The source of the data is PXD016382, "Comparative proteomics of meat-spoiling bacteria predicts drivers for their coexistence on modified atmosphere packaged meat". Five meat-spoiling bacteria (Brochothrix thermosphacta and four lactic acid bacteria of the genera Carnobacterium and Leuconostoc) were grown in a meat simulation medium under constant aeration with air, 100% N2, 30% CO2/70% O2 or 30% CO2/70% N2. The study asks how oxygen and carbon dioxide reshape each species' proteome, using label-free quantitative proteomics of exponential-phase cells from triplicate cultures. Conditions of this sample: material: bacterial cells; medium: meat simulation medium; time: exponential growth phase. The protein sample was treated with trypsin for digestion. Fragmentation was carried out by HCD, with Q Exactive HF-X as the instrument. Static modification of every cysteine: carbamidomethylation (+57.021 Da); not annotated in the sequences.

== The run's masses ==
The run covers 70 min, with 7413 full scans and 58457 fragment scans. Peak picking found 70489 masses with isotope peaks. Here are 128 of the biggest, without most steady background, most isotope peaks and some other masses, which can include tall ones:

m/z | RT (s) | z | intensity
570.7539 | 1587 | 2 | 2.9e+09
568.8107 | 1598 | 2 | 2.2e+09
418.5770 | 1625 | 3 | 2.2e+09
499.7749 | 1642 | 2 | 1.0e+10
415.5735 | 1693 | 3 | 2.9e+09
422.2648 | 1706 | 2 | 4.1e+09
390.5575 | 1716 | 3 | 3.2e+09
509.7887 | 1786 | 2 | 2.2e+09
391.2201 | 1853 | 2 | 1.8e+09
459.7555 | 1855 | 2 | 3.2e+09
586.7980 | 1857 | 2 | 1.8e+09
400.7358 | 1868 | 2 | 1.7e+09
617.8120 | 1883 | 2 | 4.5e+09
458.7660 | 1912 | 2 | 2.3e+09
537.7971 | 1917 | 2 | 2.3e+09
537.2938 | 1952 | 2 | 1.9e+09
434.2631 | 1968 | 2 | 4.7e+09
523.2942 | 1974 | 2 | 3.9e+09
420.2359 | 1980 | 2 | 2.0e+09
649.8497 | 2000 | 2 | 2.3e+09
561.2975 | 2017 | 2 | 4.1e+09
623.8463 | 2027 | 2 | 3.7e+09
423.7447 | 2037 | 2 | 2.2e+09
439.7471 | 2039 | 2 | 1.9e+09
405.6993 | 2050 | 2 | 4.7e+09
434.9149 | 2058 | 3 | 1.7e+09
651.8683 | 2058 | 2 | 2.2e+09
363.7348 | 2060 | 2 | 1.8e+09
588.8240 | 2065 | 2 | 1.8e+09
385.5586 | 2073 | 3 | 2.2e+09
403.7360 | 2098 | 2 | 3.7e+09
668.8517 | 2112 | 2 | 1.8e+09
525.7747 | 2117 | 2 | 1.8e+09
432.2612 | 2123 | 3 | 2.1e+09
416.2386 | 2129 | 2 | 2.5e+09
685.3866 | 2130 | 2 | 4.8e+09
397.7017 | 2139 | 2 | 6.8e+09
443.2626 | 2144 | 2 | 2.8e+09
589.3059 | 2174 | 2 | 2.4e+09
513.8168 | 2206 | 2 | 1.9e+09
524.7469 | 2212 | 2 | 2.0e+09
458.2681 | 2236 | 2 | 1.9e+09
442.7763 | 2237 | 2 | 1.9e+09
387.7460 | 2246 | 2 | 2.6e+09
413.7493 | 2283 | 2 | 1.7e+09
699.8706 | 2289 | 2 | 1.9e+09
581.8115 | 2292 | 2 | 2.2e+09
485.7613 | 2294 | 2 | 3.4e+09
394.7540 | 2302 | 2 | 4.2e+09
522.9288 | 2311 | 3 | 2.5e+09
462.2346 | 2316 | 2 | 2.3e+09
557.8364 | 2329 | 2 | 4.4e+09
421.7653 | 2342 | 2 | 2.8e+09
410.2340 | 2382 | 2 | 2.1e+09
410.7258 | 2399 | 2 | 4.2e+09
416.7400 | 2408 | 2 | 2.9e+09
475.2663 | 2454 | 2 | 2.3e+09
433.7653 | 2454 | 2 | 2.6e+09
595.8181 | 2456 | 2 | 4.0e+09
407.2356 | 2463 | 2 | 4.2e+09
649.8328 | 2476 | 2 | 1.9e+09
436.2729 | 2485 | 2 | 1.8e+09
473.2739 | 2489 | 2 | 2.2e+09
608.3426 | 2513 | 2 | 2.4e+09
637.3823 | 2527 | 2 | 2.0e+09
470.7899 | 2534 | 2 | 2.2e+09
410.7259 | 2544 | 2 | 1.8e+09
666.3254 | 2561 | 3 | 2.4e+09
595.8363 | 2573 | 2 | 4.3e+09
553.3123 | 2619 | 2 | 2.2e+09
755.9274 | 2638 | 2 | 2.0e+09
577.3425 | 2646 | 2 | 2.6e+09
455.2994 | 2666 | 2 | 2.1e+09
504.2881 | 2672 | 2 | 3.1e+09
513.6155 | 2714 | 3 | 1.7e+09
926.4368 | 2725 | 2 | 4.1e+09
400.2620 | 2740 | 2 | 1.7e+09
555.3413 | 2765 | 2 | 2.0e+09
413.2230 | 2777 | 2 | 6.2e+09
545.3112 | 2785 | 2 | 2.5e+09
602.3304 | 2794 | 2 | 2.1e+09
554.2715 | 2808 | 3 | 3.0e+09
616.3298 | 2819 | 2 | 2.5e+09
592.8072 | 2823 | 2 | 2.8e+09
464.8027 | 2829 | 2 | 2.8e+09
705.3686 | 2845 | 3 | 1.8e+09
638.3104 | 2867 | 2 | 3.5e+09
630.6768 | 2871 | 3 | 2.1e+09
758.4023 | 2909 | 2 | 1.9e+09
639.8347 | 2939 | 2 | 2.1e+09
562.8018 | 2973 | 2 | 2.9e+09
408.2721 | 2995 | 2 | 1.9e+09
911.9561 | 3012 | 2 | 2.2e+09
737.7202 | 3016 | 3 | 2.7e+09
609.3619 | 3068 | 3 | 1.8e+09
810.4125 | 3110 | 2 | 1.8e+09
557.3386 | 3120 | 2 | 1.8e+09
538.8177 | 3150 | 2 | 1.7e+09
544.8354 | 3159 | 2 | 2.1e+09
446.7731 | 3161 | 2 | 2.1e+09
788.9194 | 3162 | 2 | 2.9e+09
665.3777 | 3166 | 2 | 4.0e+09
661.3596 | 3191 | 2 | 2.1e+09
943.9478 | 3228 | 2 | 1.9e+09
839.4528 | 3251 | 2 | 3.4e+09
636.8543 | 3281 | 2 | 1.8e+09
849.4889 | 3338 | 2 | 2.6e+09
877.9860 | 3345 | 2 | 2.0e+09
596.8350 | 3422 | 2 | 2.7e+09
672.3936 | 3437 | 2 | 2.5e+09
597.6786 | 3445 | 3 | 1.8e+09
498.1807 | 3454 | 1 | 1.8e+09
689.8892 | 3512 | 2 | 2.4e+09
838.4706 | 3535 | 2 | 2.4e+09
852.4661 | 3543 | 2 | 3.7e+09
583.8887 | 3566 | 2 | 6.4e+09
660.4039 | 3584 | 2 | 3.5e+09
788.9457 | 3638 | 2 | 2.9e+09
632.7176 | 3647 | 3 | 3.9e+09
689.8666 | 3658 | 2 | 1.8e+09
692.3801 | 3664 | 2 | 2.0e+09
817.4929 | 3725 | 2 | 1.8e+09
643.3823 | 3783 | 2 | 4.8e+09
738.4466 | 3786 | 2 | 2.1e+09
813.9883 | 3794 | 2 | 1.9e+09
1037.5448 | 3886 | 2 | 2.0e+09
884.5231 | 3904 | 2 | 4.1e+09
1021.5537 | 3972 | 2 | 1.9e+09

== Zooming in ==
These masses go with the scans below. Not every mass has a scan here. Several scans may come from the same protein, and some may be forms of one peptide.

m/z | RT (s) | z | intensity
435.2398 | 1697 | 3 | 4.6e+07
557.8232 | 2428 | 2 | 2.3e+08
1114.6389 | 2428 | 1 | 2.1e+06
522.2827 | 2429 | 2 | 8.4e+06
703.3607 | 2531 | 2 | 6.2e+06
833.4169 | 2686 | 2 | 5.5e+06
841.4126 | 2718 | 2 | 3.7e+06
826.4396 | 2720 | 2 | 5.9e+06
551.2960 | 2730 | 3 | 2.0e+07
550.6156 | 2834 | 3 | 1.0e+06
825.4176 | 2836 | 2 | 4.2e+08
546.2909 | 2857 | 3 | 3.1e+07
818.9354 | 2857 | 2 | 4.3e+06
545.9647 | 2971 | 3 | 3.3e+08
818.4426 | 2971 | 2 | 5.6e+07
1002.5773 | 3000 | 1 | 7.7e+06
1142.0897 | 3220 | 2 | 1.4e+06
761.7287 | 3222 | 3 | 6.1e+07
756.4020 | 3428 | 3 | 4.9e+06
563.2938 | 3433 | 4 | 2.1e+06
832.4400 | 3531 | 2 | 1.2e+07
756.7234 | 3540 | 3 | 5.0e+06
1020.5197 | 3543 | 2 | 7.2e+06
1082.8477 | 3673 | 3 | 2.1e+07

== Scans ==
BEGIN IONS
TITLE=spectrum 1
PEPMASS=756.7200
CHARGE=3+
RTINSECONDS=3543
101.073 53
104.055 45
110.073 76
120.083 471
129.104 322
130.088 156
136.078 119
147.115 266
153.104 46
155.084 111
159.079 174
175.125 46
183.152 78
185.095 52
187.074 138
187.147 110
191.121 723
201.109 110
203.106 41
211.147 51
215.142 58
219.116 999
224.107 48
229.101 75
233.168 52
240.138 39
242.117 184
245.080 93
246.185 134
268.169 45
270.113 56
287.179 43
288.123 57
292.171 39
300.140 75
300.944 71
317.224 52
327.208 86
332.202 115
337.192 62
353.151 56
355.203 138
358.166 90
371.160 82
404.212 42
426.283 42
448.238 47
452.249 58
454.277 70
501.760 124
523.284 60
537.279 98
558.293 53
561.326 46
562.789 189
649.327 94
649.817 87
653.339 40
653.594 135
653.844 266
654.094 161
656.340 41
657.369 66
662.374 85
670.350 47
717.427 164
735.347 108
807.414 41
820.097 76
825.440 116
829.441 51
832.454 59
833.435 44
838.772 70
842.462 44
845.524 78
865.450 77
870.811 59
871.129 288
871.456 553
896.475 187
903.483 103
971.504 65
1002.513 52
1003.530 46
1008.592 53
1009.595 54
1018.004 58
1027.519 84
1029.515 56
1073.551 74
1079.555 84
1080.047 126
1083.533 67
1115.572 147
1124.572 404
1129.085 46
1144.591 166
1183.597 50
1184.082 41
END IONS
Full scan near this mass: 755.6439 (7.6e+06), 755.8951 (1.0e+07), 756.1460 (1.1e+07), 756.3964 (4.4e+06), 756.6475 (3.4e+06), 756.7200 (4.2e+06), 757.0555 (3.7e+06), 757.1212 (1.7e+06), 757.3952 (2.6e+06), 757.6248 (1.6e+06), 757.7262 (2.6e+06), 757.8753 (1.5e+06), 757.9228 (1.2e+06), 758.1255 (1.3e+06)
Fragment ions:
ion	m/z
y9	1124.57
y9(2+)	562.79
y7	896.48
a2	159.08
b13	1144.59
b2	187.07
b11(2+)	501.76
Imm-Y	136.08
y6	825.44
b8	735.35
b12(2+)	537.28
y5	662.37
y8	1027.52
Imm-H	110.07
internal APM	300.14
b12	1073.55
b11	1002.51
y3	448.24
y4	561.33
Imm-M	104.06
internal PGL	268.17
y6-18(2+)	404.21
y12-18(2+)	653.34
internal AAP	240.14
Leading candidate: AN[Deamidated]SGHPGLPLGAAPMAYTLWSR
Est. probability: 90%

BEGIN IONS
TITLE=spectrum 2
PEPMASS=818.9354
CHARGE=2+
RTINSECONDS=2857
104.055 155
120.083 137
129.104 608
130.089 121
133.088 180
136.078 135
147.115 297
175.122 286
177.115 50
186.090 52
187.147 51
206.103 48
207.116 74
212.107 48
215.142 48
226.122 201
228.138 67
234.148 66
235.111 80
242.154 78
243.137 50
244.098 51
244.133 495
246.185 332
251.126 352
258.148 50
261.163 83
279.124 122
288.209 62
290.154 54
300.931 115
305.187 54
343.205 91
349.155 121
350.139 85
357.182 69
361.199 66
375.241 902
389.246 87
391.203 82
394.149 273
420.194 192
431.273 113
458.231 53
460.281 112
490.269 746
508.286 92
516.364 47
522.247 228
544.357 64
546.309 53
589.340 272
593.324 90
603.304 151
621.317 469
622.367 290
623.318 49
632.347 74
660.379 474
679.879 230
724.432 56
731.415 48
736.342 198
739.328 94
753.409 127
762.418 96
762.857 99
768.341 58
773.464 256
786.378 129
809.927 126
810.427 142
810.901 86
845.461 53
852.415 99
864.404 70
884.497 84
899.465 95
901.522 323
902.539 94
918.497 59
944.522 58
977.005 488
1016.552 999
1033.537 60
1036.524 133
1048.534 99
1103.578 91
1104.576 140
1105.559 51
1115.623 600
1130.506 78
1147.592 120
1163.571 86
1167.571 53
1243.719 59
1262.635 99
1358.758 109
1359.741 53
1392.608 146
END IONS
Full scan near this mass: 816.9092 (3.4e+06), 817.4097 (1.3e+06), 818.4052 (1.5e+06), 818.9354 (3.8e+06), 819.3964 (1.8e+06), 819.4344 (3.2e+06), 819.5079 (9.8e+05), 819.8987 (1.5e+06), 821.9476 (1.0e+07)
Fragment ions:
ion	m/z
y9	1016.55
y3	375.24
y4	490.27
y10	1115.62
internal DK	244.13
y6	660.38
b5	621.32
a2	251.13
y8	901.52
y11(2+)	622.37
y1	175.12
b3	394.15
y5	589.34
y7	773.46
y12(2+)	679.88
b4	522.25
b6	736.34
Imm-M	104.06
b5-18	603.30
precursor-17(2+)	810.43
Imm-F	120.08
y13(2+)	753.41
precursor-18(2+)	809.93
b2	279.12
b10	1147.59
y12	1358.76
b9	1048.53
b11	1262.64
internal DKV	343.21
a5	593.32
y8-17	884.50
internal FDK	391.20
internal QL	242.15
b7	864.40
internal DQL	357.18
y2	288.21
y11	1243.72
internal DKVD	458.23
internal DQ	244.10
Leading candidate: MFDKVDQLAVN[Deamidated]SIR
Est. probability: 99%

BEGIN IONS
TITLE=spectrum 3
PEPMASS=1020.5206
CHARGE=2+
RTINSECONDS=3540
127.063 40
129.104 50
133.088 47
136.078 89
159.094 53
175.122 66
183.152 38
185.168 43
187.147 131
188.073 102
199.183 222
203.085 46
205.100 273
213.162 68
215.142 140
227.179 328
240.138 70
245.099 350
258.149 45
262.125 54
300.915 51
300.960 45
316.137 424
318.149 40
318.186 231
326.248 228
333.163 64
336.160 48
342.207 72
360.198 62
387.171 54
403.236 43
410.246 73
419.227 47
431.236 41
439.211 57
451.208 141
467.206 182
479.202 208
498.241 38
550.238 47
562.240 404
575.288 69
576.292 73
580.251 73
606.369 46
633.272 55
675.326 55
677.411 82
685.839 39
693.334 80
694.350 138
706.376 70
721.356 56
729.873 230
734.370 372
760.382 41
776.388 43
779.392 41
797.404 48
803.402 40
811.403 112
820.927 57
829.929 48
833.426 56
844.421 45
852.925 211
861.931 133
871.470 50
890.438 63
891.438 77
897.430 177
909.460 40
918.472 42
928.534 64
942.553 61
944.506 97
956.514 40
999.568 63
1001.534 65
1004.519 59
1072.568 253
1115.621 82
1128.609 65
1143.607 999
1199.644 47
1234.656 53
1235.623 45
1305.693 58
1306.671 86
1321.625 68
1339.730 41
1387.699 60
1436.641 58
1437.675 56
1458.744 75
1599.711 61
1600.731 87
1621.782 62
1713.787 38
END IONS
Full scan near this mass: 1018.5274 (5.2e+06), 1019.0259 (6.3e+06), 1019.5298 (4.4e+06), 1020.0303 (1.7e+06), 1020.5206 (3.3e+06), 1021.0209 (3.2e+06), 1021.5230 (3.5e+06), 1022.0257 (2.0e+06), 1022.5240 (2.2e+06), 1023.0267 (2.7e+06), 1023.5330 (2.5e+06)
Fragment ions:
ion	m/z
b13	1143.61
internal APM[Oxidation]	316.14
b8	734.37
y1	205.10
b12	1072.57
y2	318.19
b16(2+)	729.87
b18-18(2+)	852.93
internal PM[Oxidation]AY	479.20
b5	467.21
y7	897.43
b15(2+)	694.35
b18(2+)	861.93
b17(2+)	811.40
b10	944.51
Imm-Y	136.08
y12	1306.67
internal PM[Oxidation]AYTL	693.33
b16	1458.74
internal PM[Oxidation]AYT	580.25
internal PLGAA	410.25
a8	706.38
internal AAP	240.14
b11	1001.53
b15	1387.70
a5	439.21
b16-17(2+)	721.36
y7-64	833.43
Imm-W	159.09
internal AYT	336.16
b19(2+)	918.47
b19-18(2+)	909.46
internal AYT-18	318.15
b15-17(2+)	685.84
Leading candidate: ANSGHPGLPLGAAPM[Oxidation]AYTLW
Est. probability: 98%

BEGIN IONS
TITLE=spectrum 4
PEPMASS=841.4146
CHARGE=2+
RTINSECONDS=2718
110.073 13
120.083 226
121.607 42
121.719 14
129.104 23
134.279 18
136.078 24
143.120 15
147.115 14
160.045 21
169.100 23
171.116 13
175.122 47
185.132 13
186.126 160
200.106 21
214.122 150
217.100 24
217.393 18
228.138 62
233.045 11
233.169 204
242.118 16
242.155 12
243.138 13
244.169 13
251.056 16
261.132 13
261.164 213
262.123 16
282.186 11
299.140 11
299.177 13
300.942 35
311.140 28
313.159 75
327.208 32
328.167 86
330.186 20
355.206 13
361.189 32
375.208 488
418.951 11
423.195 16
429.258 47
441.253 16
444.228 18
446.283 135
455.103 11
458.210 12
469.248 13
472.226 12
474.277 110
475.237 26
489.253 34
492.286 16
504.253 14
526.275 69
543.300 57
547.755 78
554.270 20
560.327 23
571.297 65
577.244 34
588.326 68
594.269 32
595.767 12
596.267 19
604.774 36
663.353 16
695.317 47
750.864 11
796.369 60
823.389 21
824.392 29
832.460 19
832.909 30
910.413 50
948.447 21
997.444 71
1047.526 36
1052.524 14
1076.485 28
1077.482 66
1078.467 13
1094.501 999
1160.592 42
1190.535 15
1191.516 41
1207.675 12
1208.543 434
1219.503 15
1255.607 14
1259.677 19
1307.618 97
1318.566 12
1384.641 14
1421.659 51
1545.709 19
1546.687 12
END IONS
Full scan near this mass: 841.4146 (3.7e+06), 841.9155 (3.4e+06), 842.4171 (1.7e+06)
Fragment ions:
ion	m/z
y9	1094.50
b3	375.21
y10	1208.54
Imm-F	120.08
b2	261.16
a2	233.17
internal NV-28	186.13
internal NV	214.12
a4	446.28
b4	474.28
y11	1307.62
internal NVN	328.17
y9(2+)	547.76
y8	997.44
b5	588.33
y9-17	1077.48
b5-17	571.30
internal LN	228.14
y6	796.37
y12	1421.66
y7	910.41
y5	695.32
y1	175.12
y10-17	1191.52
y10(2+)	604.77
y4-17	577.24
y4	594.27
internal LNV	327.21
y9-18	1076.49
a5	560.33
y10-17(2+)	596.27
internal LNVN	441.25
y10-18	1190.54
y10-18(2+)	595.77
internal NPS	299.14
Leading candidate: FLNVNPSNTTW[Dioxidation]SNR
Est. probability: 85%

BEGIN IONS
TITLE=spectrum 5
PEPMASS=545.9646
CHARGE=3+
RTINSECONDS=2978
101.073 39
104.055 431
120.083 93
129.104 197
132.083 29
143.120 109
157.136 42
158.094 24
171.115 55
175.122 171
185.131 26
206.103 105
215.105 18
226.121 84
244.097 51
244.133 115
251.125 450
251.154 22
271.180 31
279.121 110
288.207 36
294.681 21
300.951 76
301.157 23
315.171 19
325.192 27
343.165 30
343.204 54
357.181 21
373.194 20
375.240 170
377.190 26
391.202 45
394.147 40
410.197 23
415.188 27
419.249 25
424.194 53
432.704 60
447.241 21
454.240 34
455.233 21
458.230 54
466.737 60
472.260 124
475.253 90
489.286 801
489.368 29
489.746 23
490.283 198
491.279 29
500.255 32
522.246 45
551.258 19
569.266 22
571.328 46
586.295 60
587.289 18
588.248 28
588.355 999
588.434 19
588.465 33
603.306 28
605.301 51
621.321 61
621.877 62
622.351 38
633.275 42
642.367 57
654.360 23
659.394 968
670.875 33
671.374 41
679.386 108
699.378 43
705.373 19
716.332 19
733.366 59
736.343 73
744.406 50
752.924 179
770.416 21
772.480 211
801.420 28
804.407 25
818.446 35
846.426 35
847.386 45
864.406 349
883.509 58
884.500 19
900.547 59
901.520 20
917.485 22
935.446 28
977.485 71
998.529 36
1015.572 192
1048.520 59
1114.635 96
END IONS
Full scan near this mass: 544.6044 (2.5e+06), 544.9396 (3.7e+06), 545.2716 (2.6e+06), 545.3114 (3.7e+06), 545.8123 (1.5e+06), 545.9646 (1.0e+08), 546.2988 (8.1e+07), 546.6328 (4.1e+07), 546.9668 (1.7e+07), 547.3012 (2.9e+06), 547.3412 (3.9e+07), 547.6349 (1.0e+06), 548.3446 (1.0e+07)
Relative to scan 2, this peptide measures about 0.98 Da lighter. Recurring here: scan 2's b4, b5, b6, b7, b9, y1, y2 and y3. Shifted by that mass: that scan's y4 to 489.29, y5 to 588.36, y6 to 659.39, y7 to 772.48, y8 to 900.55.
Fragment ions:
ion	m/z
y5	588.36
y6	659.39
y4	489.29
a2	251.13
Imm-M	104.06
b7	864.41
y7	772.48
y9	1015.57
y13(2+)	752.92
y1	175.12
y3	375.24
y4-17	472.26
internal DK	244.13
b2	279.12
internal AV-28	143.12
y12(2+)	679.39
y10	1114.64
Imm-F	120.08
b6	736.34
b8	977.49
y11(2+)	621.88
b5	621.32
b7(2+)	432.70
y8	900.55
b9	1048.52
y8-17	883.51
y6-17	642.37
internal AV	171.12
internal DKVD	458.23
internal DKV	343.20
b7-17(2+)	424.19
internal DQ	244.10
y13-17(2+)	744.41
y5-17	571.33
internal FDK	391.20
b4	522.25
b7-17	847.39
internal LA-28	157.14
y12-17(2+) iso1	671.37
b3	394.15
Imm-Q	101.07
y2	288.21
precursor(2+)	818.45
y12-17(2+)	670.88
y2-17	271.18
internal VDQ	343.17
b5-18	603.31
internal LA	185.13
y1-17	158.09
internal VNS	301.16
internal DQL	357.18
y5(2+)	294.68
internal NSI	315.17
internal VD	215.11
Leading candidate: MFDKVDQLAVNSIR
Est. probability: 99%

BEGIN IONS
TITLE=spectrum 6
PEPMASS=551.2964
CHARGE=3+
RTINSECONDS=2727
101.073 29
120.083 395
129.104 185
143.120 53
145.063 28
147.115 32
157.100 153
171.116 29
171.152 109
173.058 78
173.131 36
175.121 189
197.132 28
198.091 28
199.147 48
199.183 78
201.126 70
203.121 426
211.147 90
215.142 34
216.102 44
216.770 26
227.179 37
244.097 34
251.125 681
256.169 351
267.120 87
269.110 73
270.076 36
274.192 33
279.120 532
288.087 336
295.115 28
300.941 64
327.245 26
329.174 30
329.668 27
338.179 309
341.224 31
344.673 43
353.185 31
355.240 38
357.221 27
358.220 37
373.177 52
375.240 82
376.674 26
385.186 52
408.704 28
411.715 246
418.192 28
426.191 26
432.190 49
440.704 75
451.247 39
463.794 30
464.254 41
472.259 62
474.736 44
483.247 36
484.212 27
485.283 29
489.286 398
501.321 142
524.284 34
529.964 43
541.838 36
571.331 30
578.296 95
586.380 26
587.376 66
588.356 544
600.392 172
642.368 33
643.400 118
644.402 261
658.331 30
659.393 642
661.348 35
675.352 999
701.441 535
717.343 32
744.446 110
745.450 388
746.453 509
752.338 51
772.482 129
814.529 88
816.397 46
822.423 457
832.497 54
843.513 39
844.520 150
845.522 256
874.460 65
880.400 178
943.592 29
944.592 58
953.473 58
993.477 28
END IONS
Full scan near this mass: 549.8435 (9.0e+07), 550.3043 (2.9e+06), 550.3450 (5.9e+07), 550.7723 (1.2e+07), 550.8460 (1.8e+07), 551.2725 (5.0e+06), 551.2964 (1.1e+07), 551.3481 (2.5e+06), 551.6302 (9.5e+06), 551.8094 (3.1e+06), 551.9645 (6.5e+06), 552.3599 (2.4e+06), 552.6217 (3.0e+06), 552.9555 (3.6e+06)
Against scan 5, the neutral mass is about 16.00 Da heavier. Shared peaks include that scan's y1, y3, y4, y5, y6 and y7. Shifted by that mass, divided by the ion's charge: scan 5's b2 to 295.12, b6 to 752.34, b7 to 880.40, b7(2+) to 440.70, b8 to 993.48.
Fragment ions:
ion	m/z
y6	659.39
y5	588.36
y4	489.29
Imm-F	120.08
y1	175.12
b7	880.40
y7	772.48
a2	267.12
y3	375.24
b7(2+)	440.70
y4-17	472.26
b6	752.34
b7-17(2+)	432.19
b7-64	816.40
precursor-64(3+)	529.96
y6-17	642.37
y5-17	571.33
Imm-Q	101.07
b2	295.12
b8	993.48
b6(2+)	376.67
Leading candidate: M[Oxidation]FDKVDQLAVNSIR
Est. probability: 99%
Looks chimeric with: GVVVTGGGALLR, charge 2, m/z 549.84; its peaks: b2 157.10, b3 256.17, b4 355.24, y6 586.38, y7 643.40, y8 744.45, y9 843.51

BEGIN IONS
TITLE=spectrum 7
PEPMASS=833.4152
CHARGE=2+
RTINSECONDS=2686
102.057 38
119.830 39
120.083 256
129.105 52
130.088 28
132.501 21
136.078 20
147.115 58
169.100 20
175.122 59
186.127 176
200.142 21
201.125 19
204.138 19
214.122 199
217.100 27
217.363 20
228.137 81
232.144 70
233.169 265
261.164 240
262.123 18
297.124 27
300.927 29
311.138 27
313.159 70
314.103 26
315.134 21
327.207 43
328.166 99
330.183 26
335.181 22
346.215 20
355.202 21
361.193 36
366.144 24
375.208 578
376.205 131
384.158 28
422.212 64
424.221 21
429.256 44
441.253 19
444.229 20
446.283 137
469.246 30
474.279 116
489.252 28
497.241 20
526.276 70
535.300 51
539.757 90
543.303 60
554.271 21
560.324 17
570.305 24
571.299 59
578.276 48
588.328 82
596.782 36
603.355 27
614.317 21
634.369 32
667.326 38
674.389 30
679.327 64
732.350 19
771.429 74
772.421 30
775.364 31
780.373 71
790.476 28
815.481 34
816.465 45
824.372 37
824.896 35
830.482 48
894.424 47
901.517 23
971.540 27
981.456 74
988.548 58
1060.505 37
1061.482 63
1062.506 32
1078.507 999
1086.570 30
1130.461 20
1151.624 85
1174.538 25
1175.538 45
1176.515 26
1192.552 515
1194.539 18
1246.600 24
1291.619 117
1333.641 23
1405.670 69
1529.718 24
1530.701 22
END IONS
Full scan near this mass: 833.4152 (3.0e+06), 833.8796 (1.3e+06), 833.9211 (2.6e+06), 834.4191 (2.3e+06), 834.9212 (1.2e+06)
Against scan 4, the neutral mass is about 16.00 Da lighter. The peaks in common include that scan's b2, b3, b4, b5 and y1. Moved by the same mass: that scan's y4 to 578.28, y5 to 679.33, y6 to 780.37, y7 to 894.42, y8 to 981.46.
Fragment ions:
ion	m/z
y9	1078.51
b3	375.21
y10	1192.55
a2	233.17
Imm-F	120.08
b2	261.16
internal NV	214.12
internal NV-28	186.13
a4	446.28
y11	1291.62
b4	474.28
internal NVN	328.17
y9(2+)	539.76
b5	588.33
internal LN	228.14
y8	981.46
y6	780.37
y12	1405.67
y5	679.33
y9-17	1061.48
y1	175.12
b5-17	571.30
y4	578.28
y7	894.42
internal LNV	327.21
y9-18	1060.51
y10(2+)	596.78
precursor-17(2+)	824.90
y10-18	1174.54
internal LN-28	200.14
internal LNVN	441.25
a5	560.32
Leading candidate: FLNVNPSNTTW[Oxidation]SNR
Est. probability: 75%

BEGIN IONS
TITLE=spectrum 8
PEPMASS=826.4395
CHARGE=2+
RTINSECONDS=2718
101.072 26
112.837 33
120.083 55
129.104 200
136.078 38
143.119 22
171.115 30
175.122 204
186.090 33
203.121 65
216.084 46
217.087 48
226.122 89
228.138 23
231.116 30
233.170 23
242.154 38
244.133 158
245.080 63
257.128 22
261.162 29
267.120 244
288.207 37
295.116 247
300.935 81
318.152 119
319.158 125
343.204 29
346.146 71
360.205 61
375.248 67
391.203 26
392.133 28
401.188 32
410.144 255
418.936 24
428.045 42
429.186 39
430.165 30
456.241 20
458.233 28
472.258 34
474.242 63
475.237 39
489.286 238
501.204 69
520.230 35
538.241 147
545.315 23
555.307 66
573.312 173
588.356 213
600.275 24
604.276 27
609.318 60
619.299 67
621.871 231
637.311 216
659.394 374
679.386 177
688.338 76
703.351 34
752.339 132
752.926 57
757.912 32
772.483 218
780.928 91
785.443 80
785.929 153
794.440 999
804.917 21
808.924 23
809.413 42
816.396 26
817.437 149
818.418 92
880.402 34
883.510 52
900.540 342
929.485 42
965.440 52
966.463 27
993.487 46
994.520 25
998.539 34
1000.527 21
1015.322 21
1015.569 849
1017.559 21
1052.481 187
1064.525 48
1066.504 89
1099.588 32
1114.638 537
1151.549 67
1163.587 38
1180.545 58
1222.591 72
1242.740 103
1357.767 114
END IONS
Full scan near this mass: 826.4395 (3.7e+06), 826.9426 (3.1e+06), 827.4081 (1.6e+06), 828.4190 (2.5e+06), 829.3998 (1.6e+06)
The same neutral mass as scan 6, at another charge and at about the same time. Shared peaks include that scan's b6, b7, b8, y1, y4, y5, y6 and y7.
Fragment ions:
ion	m/z
precursor-64(2+)	794.44
y9	1015.57
y10	1114.64
y6	659.39
y8	900.54
b3	410.14
b2	295.12
a2	267.12
y4	489.29
y11(2+)	621.87
y7	772.48
b5	637.31
y5	588.36
y1	175.12
y12(2+)	679.39
b5-64	573.31
internal DK	244.13
precursor-18(2+)	817.44
b4	538.24
b6	752.34
y12	1357.77
y11	1242.74
b6-64	688.34
b3-64	346.15
b5-18	619.30
b4-64	474.24
a5	609.32
y13(2+)	752.93
Imm-F	120.08
y8-17	883.51
b9	1064.53
b8	993.49
b8-64	929.49
internal QL	242.15
b10	1163.59
y2	288.21
b4-18	520.23
y9-17	998.54
b7	880.40
y4-17	472.26
b10-64	1099.59
internal AV	171.12
b2-64	231.12
internal DKV	343.20
b3-18	392.13
internal DKVD	458.23
Imm-Q	101.07
internal FDK	391.20
b7-64	816.40
internal AV-28	143.12
b9-64	1000.53
Leading candidate: M[Oxidation]FDKVDQLAVNSIR
Est. probability: 99%

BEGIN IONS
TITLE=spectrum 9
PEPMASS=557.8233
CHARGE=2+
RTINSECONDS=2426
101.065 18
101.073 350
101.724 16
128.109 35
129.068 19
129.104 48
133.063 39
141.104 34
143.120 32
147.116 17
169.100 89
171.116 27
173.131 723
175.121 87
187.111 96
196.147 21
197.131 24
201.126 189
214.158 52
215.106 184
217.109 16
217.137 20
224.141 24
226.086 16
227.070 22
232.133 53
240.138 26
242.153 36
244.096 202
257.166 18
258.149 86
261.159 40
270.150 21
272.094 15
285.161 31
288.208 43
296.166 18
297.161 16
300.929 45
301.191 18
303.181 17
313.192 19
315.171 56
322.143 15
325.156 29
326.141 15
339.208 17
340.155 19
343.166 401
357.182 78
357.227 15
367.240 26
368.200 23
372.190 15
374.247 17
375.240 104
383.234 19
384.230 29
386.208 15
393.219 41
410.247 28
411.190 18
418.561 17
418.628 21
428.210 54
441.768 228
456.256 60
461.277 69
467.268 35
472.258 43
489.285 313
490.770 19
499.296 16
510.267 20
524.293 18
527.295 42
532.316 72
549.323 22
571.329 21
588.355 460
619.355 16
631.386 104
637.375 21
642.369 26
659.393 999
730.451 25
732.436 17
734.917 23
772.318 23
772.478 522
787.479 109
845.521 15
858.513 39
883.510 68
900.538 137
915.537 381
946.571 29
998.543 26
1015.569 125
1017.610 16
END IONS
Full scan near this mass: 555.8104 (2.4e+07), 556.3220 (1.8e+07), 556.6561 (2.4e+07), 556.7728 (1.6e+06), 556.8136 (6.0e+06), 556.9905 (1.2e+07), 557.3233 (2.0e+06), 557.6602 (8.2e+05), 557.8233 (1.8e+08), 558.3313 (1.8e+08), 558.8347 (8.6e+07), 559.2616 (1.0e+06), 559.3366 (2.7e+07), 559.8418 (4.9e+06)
Relative to scan 5, this peptide measures about 521.24 Da lighter. Recurring here: scan 5's y2, y3, y4, y5, y6, y7, y8 and y9. Shifted by that mass: scan 5's b6 to 215.11 (b2 here), b7 to 343.17 (b3 here), b8 to 456.26 (b4 here).
Fragment ions:
ion	m/z
y6	659.39
internal SI-28	173.13
y7	772.48
y5	588.36
b3	343.17
Imm-Q	101.07
y4	489.29
y8-18(2+)	441.77
internal DQ	244.10
internal SI	201.13
b2	215.11
y8	900.54
y9	1015.57
y3	375.24
a2	187.11
y1	175.12
internal DQL	357.18
y8-17	883.51
b4	456.26
a3	315.17
internal QL-28	214.16
y4-17	472.26
y2	288.21
b5	527.30
internal QL	242.15
internal AV-28	143.12
internal AVN	285.16
b3-18	325.16
internal AV	171.12
y9-17	998.54
y6-17	642.37
y5-17	571.33
b5-17	510.27
internal QLA	313.19
a5	499.30
b3-17	326.14
internal AVNS	372.19
y3-18	357.23
Leading candidate: VDQLAVNSIR
Est. probability: 99%

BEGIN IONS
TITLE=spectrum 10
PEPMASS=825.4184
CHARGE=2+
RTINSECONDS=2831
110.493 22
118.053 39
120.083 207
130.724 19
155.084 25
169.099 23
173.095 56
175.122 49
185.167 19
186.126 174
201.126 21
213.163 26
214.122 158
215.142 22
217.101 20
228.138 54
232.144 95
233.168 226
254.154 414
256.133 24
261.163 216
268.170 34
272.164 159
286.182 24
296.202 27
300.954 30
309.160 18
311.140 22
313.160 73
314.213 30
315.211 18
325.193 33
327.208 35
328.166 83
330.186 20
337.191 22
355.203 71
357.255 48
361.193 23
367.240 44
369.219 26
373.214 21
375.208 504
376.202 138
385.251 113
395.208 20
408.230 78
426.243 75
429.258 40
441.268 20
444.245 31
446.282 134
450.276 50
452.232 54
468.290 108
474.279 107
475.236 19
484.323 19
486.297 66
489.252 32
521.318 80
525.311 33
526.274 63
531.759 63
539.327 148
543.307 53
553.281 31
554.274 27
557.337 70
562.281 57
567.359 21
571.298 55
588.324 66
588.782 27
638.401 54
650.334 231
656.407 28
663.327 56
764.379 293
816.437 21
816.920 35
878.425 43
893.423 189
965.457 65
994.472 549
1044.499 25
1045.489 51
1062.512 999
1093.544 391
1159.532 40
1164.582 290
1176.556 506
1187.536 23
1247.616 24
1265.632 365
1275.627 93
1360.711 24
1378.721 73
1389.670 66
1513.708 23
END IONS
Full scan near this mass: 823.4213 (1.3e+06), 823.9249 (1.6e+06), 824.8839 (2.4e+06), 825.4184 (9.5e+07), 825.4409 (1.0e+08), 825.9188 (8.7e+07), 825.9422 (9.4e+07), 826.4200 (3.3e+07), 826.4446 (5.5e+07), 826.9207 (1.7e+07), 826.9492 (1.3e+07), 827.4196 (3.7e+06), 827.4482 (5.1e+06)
Compared with scan 4, this peptide measures about 31.99 Da lighter. The peaks in common include that scan's b2, b3, b4, b5 and y1. Moved by the same mass: scan 4's y4 to 562.28, y5 to 663.33, y6 to 764.38, y7 to 878.43, y8 to 965.46.
Fragment ions:
ion	m/z
y9	1062.51
y10	1176.56
b3	375.21
y6	764.38
a2	233.17
b2	261.16
Imm-F	120.08
y3	376.20
a4	446.28
b4	474.28
y11	1275.63
internal NVN	328.17
y12	1389.67
b5	588.32
y8	965.46
y9(2+)	531.76
y4	562.28
y5	663.33
b5-17	571.30
y9-17	1045.49
y1	175.12
y7	878.43
y10-17	1159.53
internal LNV	327.21
y10(2+)	588.78
y9-18	1044.50
Leading candidate: FLNVNPSNTTWSNR
Est. probability: 99%
Looks chimeric with: ATVLTAVTENPTGYGR, charge 2, m/z 825.44; its peaks: b2 173.10, y2 232.14, b3 272.16, b4 385.25, y3 395.21, y4 452.23, b5 486.30, y5 553.28, b6 557.34, y6 650.33, b7 656.41, y8 893.42, y9 994.47, y10 1093.54, y11 1164.58, y12 1265.63, y13 1378.72

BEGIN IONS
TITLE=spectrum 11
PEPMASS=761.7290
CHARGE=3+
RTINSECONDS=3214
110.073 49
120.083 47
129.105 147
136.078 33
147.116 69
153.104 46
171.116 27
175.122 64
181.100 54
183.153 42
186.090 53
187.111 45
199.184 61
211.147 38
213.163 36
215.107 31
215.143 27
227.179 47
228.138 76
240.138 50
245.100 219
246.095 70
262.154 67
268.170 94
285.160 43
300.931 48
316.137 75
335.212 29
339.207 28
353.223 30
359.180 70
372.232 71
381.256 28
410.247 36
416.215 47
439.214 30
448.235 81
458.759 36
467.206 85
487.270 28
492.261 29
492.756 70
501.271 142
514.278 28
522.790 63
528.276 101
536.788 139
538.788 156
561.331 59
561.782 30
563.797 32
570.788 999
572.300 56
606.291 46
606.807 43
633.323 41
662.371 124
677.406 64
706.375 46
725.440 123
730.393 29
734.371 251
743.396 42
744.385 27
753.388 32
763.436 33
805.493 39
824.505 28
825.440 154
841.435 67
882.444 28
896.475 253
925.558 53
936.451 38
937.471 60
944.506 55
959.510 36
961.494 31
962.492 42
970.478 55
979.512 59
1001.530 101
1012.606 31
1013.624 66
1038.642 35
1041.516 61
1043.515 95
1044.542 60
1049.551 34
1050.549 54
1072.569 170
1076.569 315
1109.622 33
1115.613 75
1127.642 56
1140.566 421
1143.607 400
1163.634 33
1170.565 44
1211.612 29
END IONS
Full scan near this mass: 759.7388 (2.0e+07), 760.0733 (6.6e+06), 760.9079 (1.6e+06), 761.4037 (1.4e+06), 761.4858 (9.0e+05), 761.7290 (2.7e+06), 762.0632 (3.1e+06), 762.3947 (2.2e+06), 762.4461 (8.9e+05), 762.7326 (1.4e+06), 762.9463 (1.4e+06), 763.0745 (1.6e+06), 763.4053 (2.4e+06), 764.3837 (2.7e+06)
Relative to scan 3, the neutral mass is about 243.14 Da heavier. Shared peaks include scan 3's b5, b8, b10, b11, b12 and b13. Shifted by that mass: that scan's y1 to 448.24 (y3 here), y7 to 1140.57 (y9 here).
Fragment ions:
ion	m/z
y9(2+)	570.79
y9	1140.57
b13	1143.61
y9-64	1076.57
y7	896.48
b8	734.37
internal PM[Oxidation]	245.10
b12	1072.57
y9-64(2+)	538.79
y6	825.44
b11(2+)	501.27
b12(2+)	536.79
y5	662.37
b12-17(2+)	528.28
b11	1001.53
y8	1043.52
internal PGL	268.17
b5	467.21
y3	448.24
a13	1115.61
internal APM[Oxidation]	316.14
b11-17(2+)	492.76
y2	262.15
y1	175.12
y8-64	979.51
b10	944.51
b2	186.09
internal AAP	240.14
Imm-H	110.07
b9(2+)	416.22
a8	706.38
internal LP-28	183.15
internal LP	211.15
internal PLGAA	410.25
y20(2+)	1049.55
Imm-Y	136.08
b13-17(2+)	563.80
a5	439.21
y9-18(2+)	561.78
b11-18(2+)	492.26
y10	1211.61
internal GLPL	381.26
internal PLGA	339.21
internal TL	215.14
internal GL	171.12
Leading candidate: ANSGHPGLPLGAAPM[Oxidation]AYTLWSR
Est. probability: 99%

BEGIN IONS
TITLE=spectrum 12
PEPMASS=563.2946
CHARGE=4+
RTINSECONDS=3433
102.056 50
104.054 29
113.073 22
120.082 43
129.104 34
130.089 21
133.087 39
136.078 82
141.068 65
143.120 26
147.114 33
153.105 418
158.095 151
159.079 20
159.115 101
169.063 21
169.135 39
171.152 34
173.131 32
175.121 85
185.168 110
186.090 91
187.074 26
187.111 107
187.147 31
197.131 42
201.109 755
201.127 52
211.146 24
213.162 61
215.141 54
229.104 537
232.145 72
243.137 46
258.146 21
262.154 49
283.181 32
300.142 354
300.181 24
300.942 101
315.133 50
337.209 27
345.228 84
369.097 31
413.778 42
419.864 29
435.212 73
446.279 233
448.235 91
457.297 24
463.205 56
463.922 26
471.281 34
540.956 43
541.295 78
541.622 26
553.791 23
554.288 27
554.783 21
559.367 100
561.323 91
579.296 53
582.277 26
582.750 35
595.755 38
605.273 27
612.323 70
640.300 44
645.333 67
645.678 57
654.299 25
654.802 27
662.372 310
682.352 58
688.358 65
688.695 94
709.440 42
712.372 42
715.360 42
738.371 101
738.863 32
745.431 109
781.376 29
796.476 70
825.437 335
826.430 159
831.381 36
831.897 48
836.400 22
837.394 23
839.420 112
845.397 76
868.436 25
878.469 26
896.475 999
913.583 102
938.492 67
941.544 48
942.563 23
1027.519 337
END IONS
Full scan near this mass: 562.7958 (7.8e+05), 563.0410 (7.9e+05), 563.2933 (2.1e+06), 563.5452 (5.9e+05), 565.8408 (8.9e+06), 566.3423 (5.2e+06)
Fragment ions: none
Leading candidate: unidentified

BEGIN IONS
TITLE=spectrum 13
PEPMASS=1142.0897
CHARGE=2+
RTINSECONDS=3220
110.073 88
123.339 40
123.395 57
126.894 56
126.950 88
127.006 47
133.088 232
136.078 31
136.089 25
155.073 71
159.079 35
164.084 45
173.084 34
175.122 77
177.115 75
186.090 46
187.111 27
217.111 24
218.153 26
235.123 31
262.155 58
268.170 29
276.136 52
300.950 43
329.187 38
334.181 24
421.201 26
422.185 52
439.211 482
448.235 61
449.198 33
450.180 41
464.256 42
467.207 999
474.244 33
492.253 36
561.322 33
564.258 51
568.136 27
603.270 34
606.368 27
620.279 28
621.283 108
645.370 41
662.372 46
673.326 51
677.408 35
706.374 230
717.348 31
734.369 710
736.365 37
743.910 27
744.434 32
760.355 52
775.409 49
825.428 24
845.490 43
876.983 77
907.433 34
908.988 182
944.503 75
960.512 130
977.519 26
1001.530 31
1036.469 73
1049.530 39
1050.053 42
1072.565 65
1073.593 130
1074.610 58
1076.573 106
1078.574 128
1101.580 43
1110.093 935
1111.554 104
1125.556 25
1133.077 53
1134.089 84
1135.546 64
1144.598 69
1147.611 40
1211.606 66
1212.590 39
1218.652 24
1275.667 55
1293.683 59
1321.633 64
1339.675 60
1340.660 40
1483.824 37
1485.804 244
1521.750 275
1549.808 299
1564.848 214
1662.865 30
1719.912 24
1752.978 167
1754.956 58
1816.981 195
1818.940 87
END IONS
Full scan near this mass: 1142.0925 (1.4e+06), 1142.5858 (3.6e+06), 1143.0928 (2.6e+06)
The same neutral mass as scan 11, in a different charge state and at about the same time. Recurring here: that scan's b10, b11, b12, y1, y2, y3, y5 and y10.
Fragment ions:
ion	m/z
b5	467.21
precursor-64(2+)	1110.09
b8	734.37
a5	439.21
y14	1549.81
y14-64	1485.80
a8	706.37
y17	1816.98
y17(2+)	908.99
y17-64	1752.98
b7	621.28
y9-64	1076.57
Imm-H	110.07
y1	175.12
y17-64(2+)	876.98
b10	944.50
y10	1211.61
b12	1072.57
y3	448.24
y12	1339.68
y2	262.16
y12-64	1275.67
precursor-18(2+)	1133.08
b6	564.26
y14(2+)	775.41
y5	662.37
b2	186.09
b5-17	450.18
y10-64	1147.61
b7-18	603.27
y4	561.32
b5-18	449.20
Imm-Y	136.08
b8-17	717.35
b11	1001.53
internal PGL	268.17
y18(2+)	977.52
y11-64	1218.65
y16	1719.91
Leading candidate: ANSGHPGLPLGAAPM[Oxidation]AYTLWSR
Est. probability: 99%

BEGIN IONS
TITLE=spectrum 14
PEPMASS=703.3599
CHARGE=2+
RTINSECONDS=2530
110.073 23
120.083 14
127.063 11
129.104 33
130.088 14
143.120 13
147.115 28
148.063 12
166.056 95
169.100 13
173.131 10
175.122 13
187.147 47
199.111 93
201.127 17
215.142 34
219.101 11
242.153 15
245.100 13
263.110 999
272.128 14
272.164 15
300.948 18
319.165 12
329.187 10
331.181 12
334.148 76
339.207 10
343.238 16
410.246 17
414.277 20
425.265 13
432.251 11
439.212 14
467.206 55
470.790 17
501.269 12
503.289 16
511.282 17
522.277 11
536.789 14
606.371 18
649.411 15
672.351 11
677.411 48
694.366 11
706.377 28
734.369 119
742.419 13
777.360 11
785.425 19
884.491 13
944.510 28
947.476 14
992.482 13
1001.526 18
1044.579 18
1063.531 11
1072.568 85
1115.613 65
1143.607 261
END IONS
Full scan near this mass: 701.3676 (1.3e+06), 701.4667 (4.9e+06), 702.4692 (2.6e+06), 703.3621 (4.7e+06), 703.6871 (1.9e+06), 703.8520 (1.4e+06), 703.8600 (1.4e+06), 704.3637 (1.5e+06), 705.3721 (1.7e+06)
Compared with scan 3, the neutral mass is about 634.32 Da lighter. Recurring here: scan 3's b5, b8, b10, b11, b12 and b13. Shifted by that mass: scan 3's y7 to 263.11 (y2 here), y12 to 672.35 (y7 here).
Fragment ions:
ion	m/z
y2	263.11
b13	1143.61
b8	734.37
y1	166.06
y2-64	199.11
b12	1072.57
y3	334.15
a13	1115.61
b5	467.21
a8	706.38
b10	944.51
Imm-H	110.07
a12	1044.58
b11	1001.53
internal PLGAA	410.25
internal LGA	242.15
b12(2+)	536.79
a5	439.21
y2-18	245.10
internal AP	169.10
b11(2+)	501.27
y7	672.35
internal PLGA	339.21
Leading candidate: ANSGHPGLPLGAAPM[Oxidation]
Est. probability: 98%

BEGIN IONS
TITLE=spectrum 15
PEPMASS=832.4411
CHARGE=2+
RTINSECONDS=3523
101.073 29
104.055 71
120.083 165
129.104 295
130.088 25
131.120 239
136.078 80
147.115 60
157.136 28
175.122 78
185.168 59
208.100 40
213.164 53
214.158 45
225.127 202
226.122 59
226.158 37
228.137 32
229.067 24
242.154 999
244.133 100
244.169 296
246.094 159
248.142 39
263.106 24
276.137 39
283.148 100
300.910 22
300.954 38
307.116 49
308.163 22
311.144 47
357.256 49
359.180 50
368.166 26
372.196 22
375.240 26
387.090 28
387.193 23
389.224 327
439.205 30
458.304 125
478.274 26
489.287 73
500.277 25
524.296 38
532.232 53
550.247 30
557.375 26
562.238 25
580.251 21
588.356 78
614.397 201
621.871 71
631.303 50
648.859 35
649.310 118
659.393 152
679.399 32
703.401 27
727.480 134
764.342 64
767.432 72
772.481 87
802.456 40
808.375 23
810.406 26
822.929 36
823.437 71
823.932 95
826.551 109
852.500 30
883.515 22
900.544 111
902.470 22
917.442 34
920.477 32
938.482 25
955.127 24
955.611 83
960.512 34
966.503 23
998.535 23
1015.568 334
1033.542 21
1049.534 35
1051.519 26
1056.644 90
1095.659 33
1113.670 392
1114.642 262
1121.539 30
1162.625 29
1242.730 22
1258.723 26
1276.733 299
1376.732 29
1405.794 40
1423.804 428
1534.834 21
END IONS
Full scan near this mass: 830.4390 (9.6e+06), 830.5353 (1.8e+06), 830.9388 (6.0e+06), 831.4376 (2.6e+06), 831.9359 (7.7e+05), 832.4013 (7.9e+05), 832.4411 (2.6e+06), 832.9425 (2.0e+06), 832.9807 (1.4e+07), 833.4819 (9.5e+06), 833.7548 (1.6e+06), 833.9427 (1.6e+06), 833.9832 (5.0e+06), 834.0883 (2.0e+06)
Relative to scan 5, this peptide measures about 28.00 Da heavier. Shared peaks include scan 5's y4, y5, y6, y7, y8, y9, y10 and y11(2+). Shifted by that mass: that scan's b2 to 307.12, b4 to 550.25, b5 to 649.31, b6 to 764.34.
Fragment ions:
ion	m/z
y9	1015.57
y10	1114.64
Imm-F	120.08
y6	659.39
b5	649.31
y8	900.54
precursor-17(2+)	823.93
y7	772.48
y5	588.36
y1	175.12
y4	489.29
precursor-18(2+)	823.44
y11(2+)	621.87
Imm-M	104.06
b6	764.34
b4-18	532.23
b5-18	631.30
b2	307.12
b4	550.25
Imm-Q	101.07
y3	375.24
y9-17	998.54
y11	1242.73
internal AVNS	372.20
y8-17	883.52
Leading candidate: [Formyl]-MFDKVDQLAVNSIR
Est. probability: 85%

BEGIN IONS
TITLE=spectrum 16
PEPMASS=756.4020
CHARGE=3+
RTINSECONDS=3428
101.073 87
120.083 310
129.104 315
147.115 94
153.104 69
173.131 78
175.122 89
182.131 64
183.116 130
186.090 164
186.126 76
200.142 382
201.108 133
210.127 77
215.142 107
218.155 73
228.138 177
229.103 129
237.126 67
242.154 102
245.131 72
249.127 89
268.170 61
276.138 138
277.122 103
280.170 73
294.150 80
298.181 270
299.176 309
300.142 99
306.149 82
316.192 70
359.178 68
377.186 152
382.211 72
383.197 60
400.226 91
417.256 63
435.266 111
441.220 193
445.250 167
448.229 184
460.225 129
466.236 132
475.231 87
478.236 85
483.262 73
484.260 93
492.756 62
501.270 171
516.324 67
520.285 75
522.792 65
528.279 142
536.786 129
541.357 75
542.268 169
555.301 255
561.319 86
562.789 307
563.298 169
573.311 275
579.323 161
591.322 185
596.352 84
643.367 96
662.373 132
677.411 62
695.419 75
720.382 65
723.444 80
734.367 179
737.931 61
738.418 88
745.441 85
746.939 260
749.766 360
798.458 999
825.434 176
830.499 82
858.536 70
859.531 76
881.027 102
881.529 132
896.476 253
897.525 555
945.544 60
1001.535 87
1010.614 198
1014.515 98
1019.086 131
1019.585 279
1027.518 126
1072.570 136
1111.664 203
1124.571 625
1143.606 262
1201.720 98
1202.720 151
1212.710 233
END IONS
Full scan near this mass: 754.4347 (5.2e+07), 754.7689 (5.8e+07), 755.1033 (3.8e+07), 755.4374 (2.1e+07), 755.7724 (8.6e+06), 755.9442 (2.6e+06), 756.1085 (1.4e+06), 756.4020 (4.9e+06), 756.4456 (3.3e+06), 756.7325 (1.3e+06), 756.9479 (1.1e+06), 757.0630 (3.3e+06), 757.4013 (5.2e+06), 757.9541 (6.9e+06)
Against scan 1, this peptide measures about 0.95 Da lighter. Recurring here: scan 1's y4, y5, y6, y7, y8, y9 and y9(2+).
Fragment ions:
ion	m/z
y9	1124.57
y9(2+)	562.79
b13	1143.61
y7	896.48
b8	734.37
y6	825.43
b11(2+)	501.27
b13-18(2+)	563.30
b2	186.09
b12-17(2+)	528.28
b12	1072.57
y5	662.37
b12(2+)	536.79
y8	1027.52
internal LGA	242.15
internal APM	300.14
y1	175.12
b11	1001.54
y4	561.32
a3	245.13
b8-17(2+)	359.18
b11-17(2+)	492.76
internal PGL	268.17
Leading candidate: ANSGHPGLPLGAAPMAYTLWSR
Est. probability: 90%

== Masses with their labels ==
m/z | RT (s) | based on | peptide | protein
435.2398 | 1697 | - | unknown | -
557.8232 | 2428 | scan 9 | VDQLAVNSIR | tkt
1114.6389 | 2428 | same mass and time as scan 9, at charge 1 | VDQLAVNSIR | tkt
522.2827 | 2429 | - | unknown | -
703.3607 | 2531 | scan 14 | ANSGHPGLPLGAAPM[Oxidation] | tkt
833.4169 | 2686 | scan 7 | FLNVNPSNTTW[Oxidation]SNR (uncertain) | tkt, if the peptide is right
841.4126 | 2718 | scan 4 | FLNVNPSNTTW[Dioxidation]SNR | tkt
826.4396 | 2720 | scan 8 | M[Oxidation]FDKVDQLAVNSIR | tkt
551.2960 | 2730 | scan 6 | M[Oxidation]FDKVDQLAVNSIR | tkt
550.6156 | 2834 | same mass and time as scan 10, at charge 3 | FLNVNPSNTTWSNR | tkt
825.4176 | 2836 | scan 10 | FLNVNPSNTTWSNR | tkt
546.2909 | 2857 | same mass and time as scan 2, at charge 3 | MFDKVDQLAVN[Deamidated]SIR | tkt
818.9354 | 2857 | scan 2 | MFDKVDQLAVN[Deamidated]SIR | tkt
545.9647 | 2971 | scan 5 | MFDKVDQLAVNSIR | tkt
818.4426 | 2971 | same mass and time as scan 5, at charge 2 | MFDKVDQLAVNSIR | tkt
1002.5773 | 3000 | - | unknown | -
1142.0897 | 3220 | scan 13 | ANSGHPGLPLGAAPM[Oxidation]AYTLWSR | tkt
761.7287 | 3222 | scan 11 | ANSGHPGLPLGAAPM[Oxidation]AYTLWSR | tkt
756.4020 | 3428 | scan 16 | ANSGHPGLPLGAAPMAYTLWSR | tkt
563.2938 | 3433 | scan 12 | unknown | -
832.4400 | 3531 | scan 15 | [Formyl]-MFDKVDQLAVNSIR | tkt
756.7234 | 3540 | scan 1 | AN[Deamidated]SGHPGLPLGAAPMAYTLWSR | tkt
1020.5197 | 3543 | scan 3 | ANSGHPGLPLGAAPM[Oxidation]AYTLW | tkt
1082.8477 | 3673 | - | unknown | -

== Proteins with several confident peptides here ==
- Scans 1, 2, 3, 4, 5, 6, 8, 9, 10, 11, 13, 14, 15 and 16: 6 peptides of Transketolase (tkt, A0A1D2K664). These scans cover residues 1-14 and 24-59 of its 663 residues. Scan 7 may belong here too.